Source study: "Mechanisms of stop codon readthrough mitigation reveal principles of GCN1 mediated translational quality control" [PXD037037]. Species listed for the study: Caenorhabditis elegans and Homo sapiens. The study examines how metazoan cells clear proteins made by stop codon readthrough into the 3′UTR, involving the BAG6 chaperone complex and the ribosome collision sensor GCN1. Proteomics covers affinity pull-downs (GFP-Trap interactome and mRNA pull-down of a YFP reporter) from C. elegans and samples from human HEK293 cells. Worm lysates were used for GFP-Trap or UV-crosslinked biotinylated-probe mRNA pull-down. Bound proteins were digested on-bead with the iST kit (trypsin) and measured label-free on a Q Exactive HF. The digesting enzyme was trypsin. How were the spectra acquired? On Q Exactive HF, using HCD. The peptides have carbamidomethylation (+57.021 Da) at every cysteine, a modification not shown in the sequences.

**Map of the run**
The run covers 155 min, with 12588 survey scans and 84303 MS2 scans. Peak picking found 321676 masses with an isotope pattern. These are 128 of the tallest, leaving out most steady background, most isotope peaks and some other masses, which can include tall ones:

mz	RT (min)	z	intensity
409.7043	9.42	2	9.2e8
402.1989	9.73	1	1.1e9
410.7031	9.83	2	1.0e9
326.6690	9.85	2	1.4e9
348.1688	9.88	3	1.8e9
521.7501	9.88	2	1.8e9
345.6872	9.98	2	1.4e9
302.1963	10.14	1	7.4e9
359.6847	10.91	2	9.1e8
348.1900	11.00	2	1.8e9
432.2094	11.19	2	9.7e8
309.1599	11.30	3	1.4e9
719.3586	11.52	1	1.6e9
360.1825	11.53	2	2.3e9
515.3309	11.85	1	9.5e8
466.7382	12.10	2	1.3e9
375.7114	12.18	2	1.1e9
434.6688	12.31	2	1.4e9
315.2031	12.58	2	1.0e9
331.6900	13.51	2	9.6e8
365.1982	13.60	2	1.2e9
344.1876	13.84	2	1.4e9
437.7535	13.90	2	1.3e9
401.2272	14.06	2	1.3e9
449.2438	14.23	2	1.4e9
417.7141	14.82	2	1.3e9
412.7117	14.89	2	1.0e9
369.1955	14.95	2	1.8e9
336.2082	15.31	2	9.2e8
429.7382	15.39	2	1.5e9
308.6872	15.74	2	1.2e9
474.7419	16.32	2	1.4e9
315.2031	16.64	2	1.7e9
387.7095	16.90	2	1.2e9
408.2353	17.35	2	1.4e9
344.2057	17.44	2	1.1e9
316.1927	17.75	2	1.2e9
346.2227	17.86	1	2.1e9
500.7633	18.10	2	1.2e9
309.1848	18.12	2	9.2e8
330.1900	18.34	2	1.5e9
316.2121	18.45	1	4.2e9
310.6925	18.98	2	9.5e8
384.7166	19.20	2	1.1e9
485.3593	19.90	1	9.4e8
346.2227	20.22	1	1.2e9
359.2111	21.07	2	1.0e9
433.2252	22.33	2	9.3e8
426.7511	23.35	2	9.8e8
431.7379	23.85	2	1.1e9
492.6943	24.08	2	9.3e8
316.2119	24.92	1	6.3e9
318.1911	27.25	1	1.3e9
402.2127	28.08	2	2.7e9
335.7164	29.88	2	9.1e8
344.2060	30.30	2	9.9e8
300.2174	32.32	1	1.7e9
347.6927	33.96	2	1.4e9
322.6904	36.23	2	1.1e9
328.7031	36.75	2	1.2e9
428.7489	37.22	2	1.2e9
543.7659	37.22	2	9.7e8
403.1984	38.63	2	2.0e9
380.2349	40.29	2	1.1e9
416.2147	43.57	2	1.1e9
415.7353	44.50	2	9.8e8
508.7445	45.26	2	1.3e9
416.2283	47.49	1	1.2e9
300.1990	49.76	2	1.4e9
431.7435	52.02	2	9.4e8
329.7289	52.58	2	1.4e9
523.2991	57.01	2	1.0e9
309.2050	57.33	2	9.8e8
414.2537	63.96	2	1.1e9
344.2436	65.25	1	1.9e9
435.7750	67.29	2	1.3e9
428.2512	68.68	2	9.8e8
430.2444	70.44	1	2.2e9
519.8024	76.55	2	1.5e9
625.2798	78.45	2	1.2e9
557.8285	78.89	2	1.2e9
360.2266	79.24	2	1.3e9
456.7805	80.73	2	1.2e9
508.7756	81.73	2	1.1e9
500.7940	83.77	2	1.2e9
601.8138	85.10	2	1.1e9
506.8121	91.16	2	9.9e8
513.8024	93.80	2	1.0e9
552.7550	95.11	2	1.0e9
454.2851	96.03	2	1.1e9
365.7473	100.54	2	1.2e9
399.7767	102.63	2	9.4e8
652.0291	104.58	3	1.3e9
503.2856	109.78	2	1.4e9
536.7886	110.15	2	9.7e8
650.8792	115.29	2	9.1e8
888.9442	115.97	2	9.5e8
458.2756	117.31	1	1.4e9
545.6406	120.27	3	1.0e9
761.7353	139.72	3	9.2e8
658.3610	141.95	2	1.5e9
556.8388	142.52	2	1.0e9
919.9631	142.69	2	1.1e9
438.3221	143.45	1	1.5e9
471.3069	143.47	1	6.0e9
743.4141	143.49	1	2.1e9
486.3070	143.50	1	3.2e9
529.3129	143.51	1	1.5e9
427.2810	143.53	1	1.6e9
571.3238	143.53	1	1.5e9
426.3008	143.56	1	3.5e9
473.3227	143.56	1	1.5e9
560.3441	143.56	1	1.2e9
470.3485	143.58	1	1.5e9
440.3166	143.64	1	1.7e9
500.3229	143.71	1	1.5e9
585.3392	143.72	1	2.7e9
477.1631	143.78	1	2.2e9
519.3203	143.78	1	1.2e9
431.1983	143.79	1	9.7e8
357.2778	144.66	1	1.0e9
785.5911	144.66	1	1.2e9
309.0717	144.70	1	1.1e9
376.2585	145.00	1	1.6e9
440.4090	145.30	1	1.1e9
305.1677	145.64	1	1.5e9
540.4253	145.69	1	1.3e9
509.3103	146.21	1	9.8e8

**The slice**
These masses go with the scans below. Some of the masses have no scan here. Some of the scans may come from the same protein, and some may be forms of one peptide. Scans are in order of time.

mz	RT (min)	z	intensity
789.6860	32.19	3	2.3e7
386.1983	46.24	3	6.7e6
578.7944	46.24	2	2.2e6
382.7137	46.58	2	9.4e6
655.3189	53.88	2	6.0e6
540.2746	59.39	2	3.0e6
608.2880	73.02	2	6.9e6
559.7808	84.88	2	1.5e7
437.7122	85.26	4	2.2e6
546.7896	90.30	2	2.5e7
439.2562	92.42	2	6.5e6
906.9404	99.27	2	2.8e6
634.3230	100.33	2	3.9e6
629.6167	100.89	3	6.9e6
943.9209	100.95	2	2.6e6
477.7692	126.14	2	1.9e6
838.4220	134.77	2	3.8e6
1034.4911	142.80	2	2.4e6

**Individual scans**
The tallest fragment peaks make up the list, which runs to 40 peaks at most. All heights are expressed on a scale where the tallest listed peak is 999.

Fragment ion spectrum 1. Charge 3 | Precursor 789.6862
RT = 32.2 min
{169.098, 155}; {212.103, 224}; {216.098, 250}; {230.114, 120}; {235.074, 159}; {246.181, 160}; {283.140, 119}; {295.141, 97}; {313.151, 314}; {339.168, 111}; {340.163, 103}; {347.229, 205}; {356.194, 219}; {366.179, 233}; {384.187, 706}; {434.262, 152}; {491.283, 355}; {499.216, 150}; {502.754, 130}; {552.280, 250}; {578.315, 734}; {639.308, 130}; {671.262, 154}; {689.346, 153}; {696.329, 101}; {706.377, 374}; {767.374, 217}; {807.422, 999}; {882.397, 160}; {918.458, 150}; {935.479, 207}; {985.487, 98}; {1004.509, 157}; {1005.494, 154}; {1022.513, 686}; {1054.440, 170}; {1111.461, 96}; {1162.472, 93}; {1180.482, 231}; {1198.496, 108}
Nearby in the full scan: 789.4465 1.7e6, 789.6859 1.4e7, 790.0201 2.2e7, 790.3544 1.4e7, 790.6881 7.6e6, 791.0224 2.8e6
Peak assignments: no ion series assigned
Peptide call: no confident match

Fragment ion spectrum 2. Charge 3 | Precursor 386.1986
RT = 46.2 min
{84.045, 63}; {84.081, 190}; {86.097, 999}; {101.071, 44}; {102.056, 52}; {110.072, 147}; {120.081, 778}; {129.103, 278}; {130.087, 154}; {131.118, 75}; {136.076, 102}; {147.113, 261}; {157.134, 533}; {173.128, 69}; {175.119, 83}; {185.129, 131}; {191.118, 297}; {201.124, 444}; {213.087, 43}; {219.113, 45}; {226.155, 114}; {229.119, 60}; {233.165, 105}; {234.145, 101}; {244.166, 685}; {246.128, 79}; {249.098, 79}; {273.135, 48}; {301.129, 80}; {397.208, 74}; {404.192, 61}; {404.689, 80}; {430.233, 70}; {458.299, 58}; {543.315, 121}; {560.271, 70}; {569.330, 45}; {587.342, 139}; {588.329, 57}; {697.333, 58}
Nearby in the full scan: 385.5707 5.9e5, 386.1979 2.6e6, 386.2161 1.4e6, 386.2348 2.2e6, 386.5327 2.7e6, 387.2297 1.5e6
Peak assignments:
mz,ion
147.113,y1 +K
234.145,y2 +S
397.208,y3 +Y
560.271,y4 +Y
697.333,y5 +H
219.113,b2 +AF
129.103,y1-H2O
130.087,y1-NH3
404.192,y6-H2O++
404.689,y6-NH3++
191.118,a2
273.135,HY-CO internal
301.129,HY internal
84.045,imm(Q-NH3)
84.081,imm(K-NH3)
86.097,imm(L/I)
101.071,imm(Q)
110.072,imm(H)
120.081,imm(F)
136.076,imm(Y)
Peptide call: AFIQHYYSK
P(correct): 0.99
Protein: Probable nuclear transport factor 2 (ran-4, Q21735)

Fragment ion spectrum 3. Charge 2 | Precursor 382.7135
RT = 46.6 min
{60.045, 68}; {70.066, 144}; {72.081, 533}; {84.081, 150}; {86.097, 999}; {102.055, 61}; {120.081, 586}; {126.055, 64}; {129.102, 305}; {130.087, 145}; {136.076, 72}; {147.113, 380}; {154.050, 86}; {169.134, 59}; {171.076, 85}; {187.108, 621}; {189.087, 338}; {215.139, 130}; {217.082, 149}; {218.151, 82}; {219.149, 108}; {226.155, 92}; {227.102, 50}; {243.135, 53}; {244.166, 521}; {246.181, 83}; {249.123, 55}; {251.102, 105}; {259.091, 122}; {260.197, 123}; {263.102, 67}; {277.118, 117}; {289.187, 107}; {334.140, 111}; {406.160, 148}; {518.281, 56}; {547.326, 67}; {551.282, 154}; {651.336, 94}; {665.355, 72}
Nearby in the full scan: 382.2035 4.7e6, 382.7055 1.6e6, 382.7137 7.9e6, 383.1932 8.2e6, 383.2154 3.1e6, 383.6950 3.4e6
Peak assignments: no ion series assigned
Peptide call: unknown

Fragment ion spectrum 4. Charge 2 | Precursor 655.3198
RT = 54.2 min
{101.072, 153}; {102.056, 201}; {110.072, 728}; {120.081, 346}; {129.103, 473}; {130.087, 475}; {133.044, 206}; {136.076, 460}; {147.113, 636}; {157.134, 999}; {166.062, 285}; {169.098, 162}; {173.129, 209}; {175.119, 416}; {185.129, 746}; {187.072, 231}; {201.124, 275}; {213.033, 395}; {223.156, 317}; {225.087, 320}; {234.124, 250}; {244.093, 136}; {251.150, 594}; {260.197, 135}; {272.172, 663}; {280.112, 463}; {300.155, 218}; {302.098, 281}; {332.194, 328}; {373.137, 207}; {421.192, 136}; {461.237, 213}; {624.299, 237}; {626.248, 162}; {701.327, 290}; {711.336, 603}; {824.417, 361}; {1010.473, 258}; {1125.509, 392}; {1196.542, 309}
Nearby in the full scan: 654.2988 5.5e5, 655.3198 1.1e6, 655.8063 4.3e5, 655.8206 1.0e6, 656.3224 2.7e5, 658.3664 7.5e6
Peak assignments:
mz,ion
147.113,y1 +K
332.194,y3 +NA
461.237,y4 +E
624.299,y5 +Y
711.336,y6 +S
824.417,y7 +I
1010.473,y9 +GE
1125.509,y10 +D
1196.542,y11 +A
185.129,b2 +IA
300.155,b3 +D
129.103,y1-H2O
130.087,y1-NH3
201.124,y2-NH3
157.134,a2
187.072,AD internal
244.093,EN internal
302.098,DGE internal
373.137,ADGE internal
102.056,imm(E)
136.076,imm(Y)
Peptide call: IADGEISYENAK
P(correct): 0.99
Protein: Decapping nuclease (eol-1, A5JYX9)

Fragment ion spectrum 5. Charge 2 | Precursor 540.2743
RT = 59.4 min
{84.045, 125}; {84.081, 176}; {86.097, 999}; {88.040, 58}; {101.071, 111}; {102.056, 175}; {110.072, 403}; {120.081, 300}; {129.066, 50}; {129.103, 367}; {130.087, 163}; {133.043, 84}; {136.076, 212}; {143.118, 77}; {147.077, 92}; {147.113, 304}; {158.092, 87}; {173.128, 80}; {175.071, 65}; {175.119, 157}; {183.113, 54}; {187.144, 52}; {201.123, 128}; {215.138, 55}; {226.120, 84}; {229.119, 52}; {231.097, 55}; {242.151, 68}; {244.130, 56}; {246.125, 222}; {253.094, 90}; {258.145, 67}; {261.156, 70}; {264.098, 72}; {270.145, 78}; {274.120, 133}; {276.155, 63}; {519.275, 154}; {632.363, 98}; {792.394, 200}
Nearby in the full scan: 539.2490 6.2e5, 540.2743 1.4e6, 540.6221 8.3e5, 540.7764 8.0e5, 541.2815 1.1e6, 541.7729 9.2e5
Peak assignments:
mz,ion
147.113,y1 +K
276.155,y2 +E
519.275,y5 +GSV
632.363,y6 +I
792.394,y7 +C
175.071,b2 +SS
129.103,y1-H2O
130.087,y1-NH3
258.145,y2-H2O
270.145,b3-H2O
147.077,a2
226.120,GSV-H2O internal
244.130,GSV internal
84.045,imm(E-H2O)
84.081,imm(K-NH3)
86.097,imm(L/I)
102.056,imm(E)
133.043,imm(C(cam))
Peptide call: SSICIGSVEK
P(correct): 0.99
Protein: T20D4.11-like domain-containing protein (CELE_F59E11.7, O16759)

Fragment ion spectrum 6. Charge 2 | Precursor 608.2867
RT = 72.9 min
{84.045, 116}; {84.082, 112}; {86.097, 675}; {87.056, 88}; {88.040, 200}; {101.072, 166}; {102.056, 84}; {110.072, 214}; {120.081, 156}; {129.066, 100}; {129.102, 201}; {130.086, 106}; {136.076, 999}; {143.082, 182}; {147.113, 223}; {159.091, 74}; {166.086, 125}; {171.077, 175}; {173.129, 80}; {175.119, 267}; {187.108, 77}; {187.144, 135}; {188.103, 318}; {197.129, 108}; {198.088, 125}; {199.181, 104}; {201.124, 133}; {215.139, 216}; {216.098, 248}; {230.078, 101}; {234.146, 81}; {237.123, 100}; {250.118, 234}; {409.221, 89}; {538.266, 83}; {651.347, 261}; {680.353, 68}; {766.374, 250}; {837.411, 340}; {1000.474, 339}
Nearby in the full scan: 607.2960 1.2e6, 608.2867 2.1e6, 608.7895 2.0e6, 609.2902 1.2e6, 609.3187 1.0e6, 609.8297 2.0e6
Peak assignments:
mz,ion
175.119,y1 +R
409.221,y3 +AY
538.266,y4 +E
651.347,y5 +I
766.374,y6 +D
837.411,y7 +A
1000.474,y8 +Y
216.098,b2 +NT
198.088,b2-H2O
87.056,a1
188.103,a2
84.045,imm(E-H2O)
86.097,imm(L/I)
88.040,imm(D)
102.056,imm(E)
136.076,imm(Y)
Peptide call: NTYADIEAYR
P(correct): 0.99
Protein: fatty acid amide hydrolase (faah-2, Q17447)

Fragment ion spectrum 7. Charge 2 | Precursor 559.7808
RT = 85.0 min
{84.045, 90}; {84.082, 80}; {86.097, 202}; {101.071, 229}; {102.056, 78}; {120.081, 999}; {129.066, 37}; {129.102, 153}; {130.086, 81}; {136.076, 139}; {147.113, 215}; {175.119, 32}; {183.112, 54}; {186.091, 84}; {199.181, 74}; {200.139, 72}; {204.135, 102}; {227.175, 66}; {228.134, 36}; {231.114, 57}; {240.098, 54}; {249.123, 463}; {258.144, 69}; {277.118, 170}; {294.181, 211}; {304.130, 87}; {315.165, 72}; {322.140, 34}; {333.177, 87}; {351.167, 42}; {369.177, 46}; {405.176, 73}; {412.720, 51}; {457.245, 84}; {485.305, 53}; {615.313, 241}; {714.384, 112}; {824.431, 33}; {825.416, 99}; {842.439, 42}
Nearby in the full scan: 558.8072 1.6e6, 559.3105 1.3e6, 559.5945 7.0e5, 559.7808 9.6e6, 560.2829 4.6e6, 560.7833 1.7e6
Peak assignments:
mz,ion
147.113,y1 +K
294.181,y2 +F
457.245,y3 +Y
615.313,y5 +GT
714.384,y6 +V
842.439,y7 +Q
277.118,b2 +FE
405.176,b3 +Q
129.102,y1-H2O
130.086,y1-NH3
824.431,y7-H2O
825.416,y7-NH3
412.720,y7-H2O++
249.123,a2
200.139,QV-CO internal
228.134,QV internal
258.144,VGT internal
304.130,GTY-H2O internal
322.140,GTY internal
84.045,imm(E-H2O)
84.082,imm(K-NH3)
101.071,imm(Q)
102.056,imm(E)
120.081,imm(F)
136.076,imm(Y)
Peptide call: FEQVGTYFK
P(correct): 0.99
Protein: Decapping nuclease (eol-1, A5JYX9)

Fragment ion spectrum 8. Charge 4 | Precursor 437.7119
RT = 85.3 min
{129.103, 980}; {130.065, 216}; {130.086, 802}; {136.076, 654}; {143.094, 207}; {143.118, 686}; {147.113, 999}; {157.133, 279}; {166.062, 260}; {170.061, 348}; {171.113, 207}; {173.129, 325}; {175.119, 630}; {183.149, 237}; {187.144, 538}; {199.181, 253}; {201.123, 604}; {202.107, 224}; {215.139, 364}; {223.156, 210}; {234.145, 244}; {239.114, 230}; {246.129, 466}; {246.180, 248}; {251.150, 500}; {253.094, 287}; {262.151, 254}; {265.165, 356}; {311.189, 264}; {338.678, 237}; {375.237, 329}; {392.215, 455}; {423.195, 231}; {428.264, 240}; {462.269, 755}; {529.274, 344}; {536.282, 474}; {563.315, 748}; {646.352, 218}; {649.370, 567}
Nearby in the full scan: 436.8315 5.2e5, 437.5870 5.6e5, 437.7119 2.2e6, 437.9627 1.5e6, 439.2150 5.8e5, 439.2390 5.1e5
Peak assignments:
mz,ion
147.113,y1 +K
234.145,y2 +S
392.215,y4 +GT
529.274,y5 +H
338.678,y6++ +F
129.103,y1-H2O
130.086,y1-NH3
Peptide call: ACLHTLFNDFHGTSK
P(correct): 0.90
Protein: T20D4.11-like domain-containing protein (CELE_F59E11.7, O16759)

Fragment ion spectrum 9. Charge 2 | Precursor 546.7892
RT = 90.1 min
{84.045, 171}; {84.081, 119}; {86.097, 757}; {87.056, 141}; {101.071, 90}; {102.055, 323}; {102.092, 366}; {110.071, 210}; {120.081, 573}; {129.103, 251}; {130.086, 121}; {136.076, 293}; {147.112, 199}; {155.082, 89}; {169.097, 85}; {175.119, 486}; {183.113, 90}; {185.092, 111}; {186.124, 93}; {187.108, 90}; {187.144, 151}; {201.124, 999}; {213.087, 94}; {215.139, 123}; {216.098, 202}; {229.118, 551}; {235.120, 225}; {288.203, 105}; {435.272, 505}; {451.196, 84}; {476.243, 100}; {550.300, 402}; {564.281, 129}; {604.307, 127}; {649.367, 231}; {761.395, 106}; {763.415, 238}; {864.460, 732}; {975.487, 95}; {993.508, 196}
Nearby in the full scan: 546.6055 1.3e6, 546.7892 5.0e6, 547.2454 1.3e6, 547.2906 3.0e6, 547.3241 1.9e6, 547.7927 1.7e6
Peak assignments:
mz,ion
175.119,y1 +R
288.203,y2 +L
435.272,y3 +F
550.300,y4 +D
649.367,y5 +V
763.415,y6 +N
864.460,y7 +T
993.508,y8 +E
229.118,b2 +VE
975.487,y8-H2O
201.124,a2
216.098,TN internal
84.045,imm(E-H2O)
86.097,imm(L/I)
87.056,imm(N)
102.055,imm(E)
120.081,imm(F)
Peptide call: VETNVDFLR
P(correct): 0.99
Protein: fatty acid amide hydrolase (faah-2, Q17447)

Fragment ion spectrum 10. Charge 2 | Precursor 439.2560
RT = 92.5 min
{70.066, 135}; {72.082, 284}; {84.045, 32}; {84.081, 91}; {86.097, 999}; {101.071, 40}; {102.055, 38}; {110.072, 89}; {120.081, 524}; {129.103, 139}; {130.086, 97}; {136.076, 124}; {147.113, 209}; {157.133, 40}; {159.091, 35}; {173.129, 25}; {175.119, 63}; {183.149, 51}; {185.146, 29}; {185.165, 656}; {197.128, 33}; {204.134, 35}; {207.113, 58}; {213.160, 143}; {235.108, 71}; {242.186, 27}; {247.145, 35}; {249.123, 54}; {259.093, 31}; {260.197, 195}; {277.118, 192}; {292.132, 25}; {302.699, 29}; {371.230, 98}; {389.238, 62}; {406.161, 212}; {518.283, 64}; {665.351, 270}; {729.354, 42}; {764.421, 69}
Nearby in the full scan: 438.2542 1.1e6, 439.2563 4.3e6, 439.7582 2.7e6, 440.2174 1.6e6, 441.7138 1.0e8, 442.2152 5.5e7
Peak assignments:
mz,ion
147.113,y1 +K
260.197,y2 +L
389.238,y3 +E
518.283,y4 +E
665.351,y5 +F
764.421,y6 +V
213.160,b2 +LV
129.103,y1-H2O
130.086,y1-NH3
242.186,y2-H2O
371.230,y3-H2O
185.165,a2
247.145,VF internal
249.123,FE-CO internal
259.093,EE internal
277.118,FE internal
406.161,FEE internal
72.082,imm(V)
84.045,imm(E-H2O)
84.081,imm(K-NH3)
86.097,imm(L/I)
102.055,imm(E)
120.081,imm(F)
Peptide call: LVFEELK
P(correct): 0.95
Protein: Translation initiation factor eIF2B subunit alpha (ZK1098.4, P34604)

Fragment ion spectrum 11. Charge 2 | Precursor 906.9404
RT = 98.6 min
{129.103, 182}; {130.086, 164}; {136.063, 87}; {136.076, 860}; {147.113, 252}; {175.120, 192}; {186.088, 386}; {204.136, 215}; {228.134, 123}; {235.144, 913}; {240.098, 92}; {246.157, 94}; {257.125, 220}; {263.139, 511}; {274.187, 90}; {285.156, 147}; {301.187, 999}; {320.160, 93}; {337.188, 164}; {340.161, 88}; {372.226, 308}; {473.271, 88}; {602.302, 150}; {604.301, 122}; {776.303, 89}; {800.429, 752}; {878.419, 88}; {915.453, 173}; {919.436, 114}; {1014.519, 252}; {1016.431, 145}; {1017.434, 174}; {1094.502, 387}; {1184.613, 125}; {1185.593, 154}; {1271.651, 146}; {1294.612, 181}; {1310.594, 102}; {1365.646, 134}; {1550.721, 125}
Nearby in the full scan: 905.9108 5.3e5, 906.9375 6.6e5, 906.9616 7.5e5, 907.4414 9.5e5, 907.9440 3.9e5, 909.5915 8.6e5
Peak assignments:
mz,ion
147.113,y1 +K
204.136,y2 +G
301.187,y3 +P
372.226,y4 +A
473.271,y5 +T
878.419,y8 +FEE
1094.502,y10 +SE
1294.612,y12 +TV
1365.646,y13 +A
1550.721,y15 +GQ
263.139,b2 +YV
320.160,b3 +G
129.103,y1-H2O
130.086,y1-NH3
602.302,b6-H2O
235.144,a2
186.088,GQ internal
257.125,GQA internal
285.156,VGQ internal
136.076,imm(Y)
Peptide call: YVGQATVSEFEETAPGK
P(correct): 0.99
Protein: Histidine phosphatase family protein (CELE_Y18H1A.4, Q9BL94)

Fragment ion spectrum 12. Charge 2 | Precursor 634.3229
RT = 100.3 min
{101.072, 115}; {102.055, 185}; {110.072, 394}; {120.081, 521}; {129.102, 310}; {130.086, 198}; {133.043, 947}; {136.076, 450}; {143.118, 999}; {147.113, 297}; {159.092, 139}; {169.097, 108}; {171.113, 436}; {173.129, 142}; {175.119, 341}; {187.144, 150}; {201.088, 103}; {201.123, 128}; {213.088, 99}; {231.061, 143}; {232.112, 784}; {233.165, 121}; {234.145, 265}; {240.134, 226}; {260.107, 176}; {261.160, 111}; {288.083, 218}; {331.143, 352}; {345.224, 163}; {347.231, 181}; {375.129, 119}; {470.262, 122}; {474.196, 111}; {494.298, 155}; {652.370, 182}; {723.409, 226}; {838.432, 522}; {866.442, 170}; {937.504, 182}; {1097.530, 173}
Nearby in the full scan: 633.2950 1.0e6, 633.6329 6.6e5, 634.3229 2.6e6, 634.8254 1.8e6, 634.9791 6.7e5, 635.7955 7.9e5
Peak assignments:
mz,ion
147.113,y1 +K
234.145,y2 +S
347.231,y3 +L
494.298,y4 +F
652.370,y6 +GT
723.409,y7 +A
838.432,y8 +D
937.504,y9 +V
1097.530,y10 +C
171.113,b2 +AV
331.143,b3 +C
129.102,y1-H2O
130.086,y1-NH3
143.118,a2
173.129,LS-CO internal
201.123,LS internal
232.112,VC-CO internal
233.165,FL-CO internal
260.107,VC internal
261.160,FL internal
120.081,imm(F)
133.043,imm(C(cam))
Peptide call: AVCVDAGTFLSK
P(correct): 0.99
Protein: fatty acid amide hydrolase (faah-2, Q17447)

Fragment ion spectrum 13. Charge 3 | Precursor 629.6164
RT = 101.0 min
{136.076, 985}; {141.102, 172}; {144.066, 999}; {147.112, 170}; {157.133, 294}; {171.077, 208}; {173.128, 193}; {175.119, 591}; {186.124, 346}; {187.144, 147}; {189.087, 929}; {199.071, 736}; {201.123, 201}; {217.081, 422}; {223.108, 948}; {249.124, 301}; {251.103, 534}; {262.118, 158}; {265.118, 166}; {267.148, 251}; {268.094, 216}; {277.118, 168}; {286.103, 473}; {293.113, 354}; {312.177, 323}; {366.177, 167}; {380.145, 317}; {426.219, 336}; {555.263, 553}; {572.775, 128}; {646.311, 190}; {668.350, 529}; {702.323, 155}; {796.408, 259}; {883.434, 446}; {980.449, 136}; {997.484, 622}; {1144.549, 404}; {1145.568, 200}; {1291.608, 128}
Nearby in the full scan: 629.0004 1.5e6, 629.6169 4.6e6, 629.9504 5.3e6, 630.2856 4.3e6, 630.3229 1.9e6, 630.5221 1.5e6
Peak assignments:
mz,ion
175.119,y1 +R
312.177,y2 +H
426.219,y3 +N
555.263,y4 +E
668.350,y5 +I
796.408,y6 +Q
883.434,y7 +S
997.484,y8 +N
1144.549,y9 +F
572.775,y9++
1291.608,y10 +F
646.311,y10++
217.081,b2 +DT
980.449,y8-NH3
702.323,y11-NH3++
199.071,b2-H2O
286.103,b3-H2O
189.087,a2
223.108,SY-CO internal
249.124,EF-CO internal
251.103,SY internal
262.118,FN internal
265.118,YE-CO internal
277.118,EF internal
293.113,YE internal
380.145,SYE internal
136.076,imm(Y)
Peptide call: DTSYEFFNSQIENHR
P(correct): 0.99
Protein: CYtochrome P450 family (cyp-33c8, O02641)

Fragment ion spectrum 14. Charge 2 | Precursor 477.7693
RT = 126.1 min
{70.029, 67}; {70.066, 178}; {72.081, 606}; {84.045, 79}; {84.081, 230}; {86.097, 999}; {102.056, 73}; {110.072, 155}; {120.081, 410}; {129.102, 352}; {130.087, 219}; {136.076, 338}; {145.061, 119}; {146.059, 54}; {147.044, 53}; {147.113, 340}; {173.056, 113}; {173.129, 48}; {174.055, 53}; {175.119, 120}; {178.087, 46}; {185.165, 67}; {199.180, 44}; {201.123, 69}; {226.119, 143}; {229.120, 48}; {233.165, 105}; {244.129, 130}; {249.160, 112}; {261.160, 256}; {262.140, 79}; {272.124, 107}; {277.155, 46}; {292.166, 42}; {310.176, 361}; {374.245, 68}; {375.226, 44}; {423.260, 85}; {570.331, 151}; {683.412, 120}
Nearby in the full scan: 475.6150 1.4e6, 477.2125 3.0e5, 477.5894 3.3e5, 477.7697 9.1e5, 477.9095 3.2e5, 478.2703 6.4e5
Peak assignments:
mz,ion
147.113,y1 +K
310.176,y2 +Y
423.260,y3 +L
570.331,y4 +F
683.412,y5 +I
173.056,b2 +N[+0.9840]G
272.124,b3 +V
129.102,y1-H2O
130.087,y1-NH3
292.166,y2-H2O
277.155,y4-NH3++
145.061,a2
244.129,a3
233.165,IF-CO internal
261.160,IF internal
374.245,IFL internal
72.081,imm(V)
84.081,imm(K-NH3)
86.097,imm(L/I)
120.081,imm(F)
136.076,imm(Y)
Peptide call: N[+0.9840]GVIFLYK
P(correct): 0.98
Protein: Decapping nuclease (eol-1, A5JYX9)

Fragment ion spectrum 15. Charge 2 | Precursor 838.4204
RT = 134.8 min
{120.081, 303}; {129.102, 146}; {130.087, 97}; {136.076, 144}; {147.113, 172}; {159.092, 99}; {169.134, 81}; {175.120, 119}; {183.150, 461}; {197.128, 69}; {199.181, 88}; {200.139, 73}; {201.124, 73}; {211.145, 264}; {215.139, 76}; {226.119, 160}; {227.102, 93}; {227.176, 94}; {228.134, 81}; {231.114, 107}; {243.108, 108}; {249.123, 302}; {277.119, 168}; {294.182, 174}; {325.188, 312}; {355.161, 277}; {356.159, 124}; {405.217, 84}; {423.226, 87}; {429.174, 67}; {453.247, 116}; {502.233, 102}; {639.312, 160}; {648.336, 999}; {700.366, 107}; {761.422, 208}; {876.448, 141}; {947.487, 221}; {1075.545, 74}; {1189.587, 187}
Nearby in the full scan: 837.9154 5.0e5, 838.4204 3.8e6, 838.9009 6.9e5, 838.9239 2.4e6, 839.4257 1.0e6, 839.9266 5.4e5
Peak assignments:
mz,ion
147.113,y1 +K
294.182,y2 +F
423.226,y3 +E
648.336,y5 +PQ
761.422,y6 +I
876.448,y7 +D
947.487,y8 +A
1075.545,y9 +Q
1189.587,y10 +N
700.366,y12++ +PL
277.119,b2 +EF
129.102,y1-H2O
130.087,y1-NH3
405.217,y3-H2O
356.159,b3-H2O
249.123,a2
183.150,PL-CO internal
200.139,LN-CO internal
211.145,PL internal
226.119,PQ internal
228.134,LN internal
243.108,NQ internal
325.188,PLN internal
355.161,PQE internal
429.174,NQAD internal
453.247,PLNQ internal
502.233,PQEF internal
639.312,PLNQAD internal
120.081,imm(F)
Peptide call: EFPLNQADIPQEFK
P(correct): 0.99
Protein: Translation initiation factor eIF2B subunit alpha (ZK1098.4, P34604)

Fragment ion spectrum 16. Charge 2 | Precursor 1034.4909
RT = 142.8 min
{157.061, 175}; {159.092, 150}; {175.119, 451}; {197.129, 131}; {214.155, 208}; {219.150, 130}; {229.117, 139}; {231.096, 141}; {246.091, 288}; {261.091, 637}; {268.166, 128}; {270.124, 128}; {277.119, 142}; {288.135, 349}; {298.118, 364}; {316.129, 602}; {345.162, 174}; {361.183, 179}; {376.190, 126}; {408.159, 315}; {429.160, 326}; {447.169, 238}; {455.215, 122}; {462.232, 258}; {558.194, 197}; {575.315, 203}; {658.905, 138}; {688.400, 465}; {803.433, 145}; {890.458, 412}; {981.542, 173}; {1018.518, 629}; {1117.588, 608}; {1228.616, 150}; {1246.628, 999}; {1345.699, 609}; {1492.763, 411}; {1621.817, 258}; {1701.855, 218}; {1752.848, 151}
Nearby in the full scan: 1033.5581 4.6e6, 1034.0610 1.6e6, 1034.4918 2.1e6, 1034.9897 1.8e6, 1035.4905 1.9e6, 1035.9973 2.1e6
Peak assignments:
mz,ion
175.119,y1 +R
361.183,y3 +GE
462.232,y4 +T
575.315,y5 +L
688.400,y6 +I
803.433,y7 +D
890.458,y8 +S
1018.518,y9 +Q
1117.588,y10 +V
1246.628,y11 +E
1345.699,y12 +V
1492.763,y13 +F
1621.817,y14 +E
1752.848,y15 +M
316.129,b2 +EW
447.169,b3 +M
1228.616,y11-H2O
298.118,b2-H2O
429.160,b3-H2O
288.135,a2
229.117,VE internal
261.091,ME internal
277.119,EF internal
376.190,EFV internal
408.159,MEF internal
159.092,imm(W)
Peptide call: EWMEFVEVQSDILTGER
P(correct): 0.99
Protein: NADH dehydrogenase [ubiquinone] 1 alpha subcomplex subunit 9, mitochondrial (nduf-9, Q9N3H3)

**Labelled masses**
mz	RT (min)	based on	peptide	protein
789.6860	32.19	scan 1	not assigned	-
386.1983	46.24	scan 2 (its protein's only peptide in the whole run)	AFIQHYYSK	ran-4 (rests on one peptide)
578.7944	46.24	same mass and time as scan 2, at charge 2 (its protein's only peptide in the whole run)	AFIQHYYSK	ran-4 (rests on one peptide)
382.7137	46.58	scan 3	not assigned	-
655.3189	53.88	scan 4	IADGEISYENAK	eol-1
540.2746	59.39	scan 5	SSICIGSVEK	T20D4.11-like domain-containing protein (O16759)
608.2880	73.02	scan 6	NTYADIEAYR	faah-2
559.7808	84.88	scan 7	FEQVGTYFK	eol-1
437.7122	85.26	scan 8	ACLHTLFNDFHGTSK	T20D4.11-like domain-containing protein (O16759)
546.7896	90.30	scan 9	VETNVDFLR	faah-2
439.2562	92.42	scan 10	LVFEELK	ZK1098.4
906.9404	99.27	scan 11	YVGQATVSEFEETAPGK	Histidine phosphatase family protein (Q9BL94)
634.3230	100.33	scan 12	AVCVDAGTFLSK	faah-2
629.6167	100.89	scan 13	DTSYEFFNSQIENHR	cyp-33c8
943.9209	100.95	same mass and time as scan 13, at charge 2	DTSYEFFNSQIENHR	cyp-33c8
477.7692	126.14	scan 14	N[+0.9840]GVIFLYK	eol-1
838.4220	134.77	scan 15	EFPLNQADIPQEFK	ZK1098.4
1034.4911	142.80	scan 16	EWMEFVEVQSDILTGER	nduf-9

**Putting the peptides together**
- Scans 4, 7 and 14: 3 peptides of Decapping nuclease (eol-1, A5JYX9). These scans cover residues 7-15, 116-123 and 288-299 of its 316 residues.
- Scans 5 and 8: 2 peptides of T20D4.11-like domain-containing protein (CELE_F59E11.7, O16759). These scans cover residues 133-147 and 185-194 of its 195 residues.
- Scans 6, 9 and 12: 3 peptides of fatty acid amide hydrolase (faah-2, Q17447). These scans cover residues 285-293, 377-388 and 443-452 of its 571 residues.
- Scans 10 and 15: 2 peptides of Translation initiation factor eIF2B subunit alpha (ZK1098.4, P34604). These scans cover residues 167-173 and 242-255 of its 305 residues.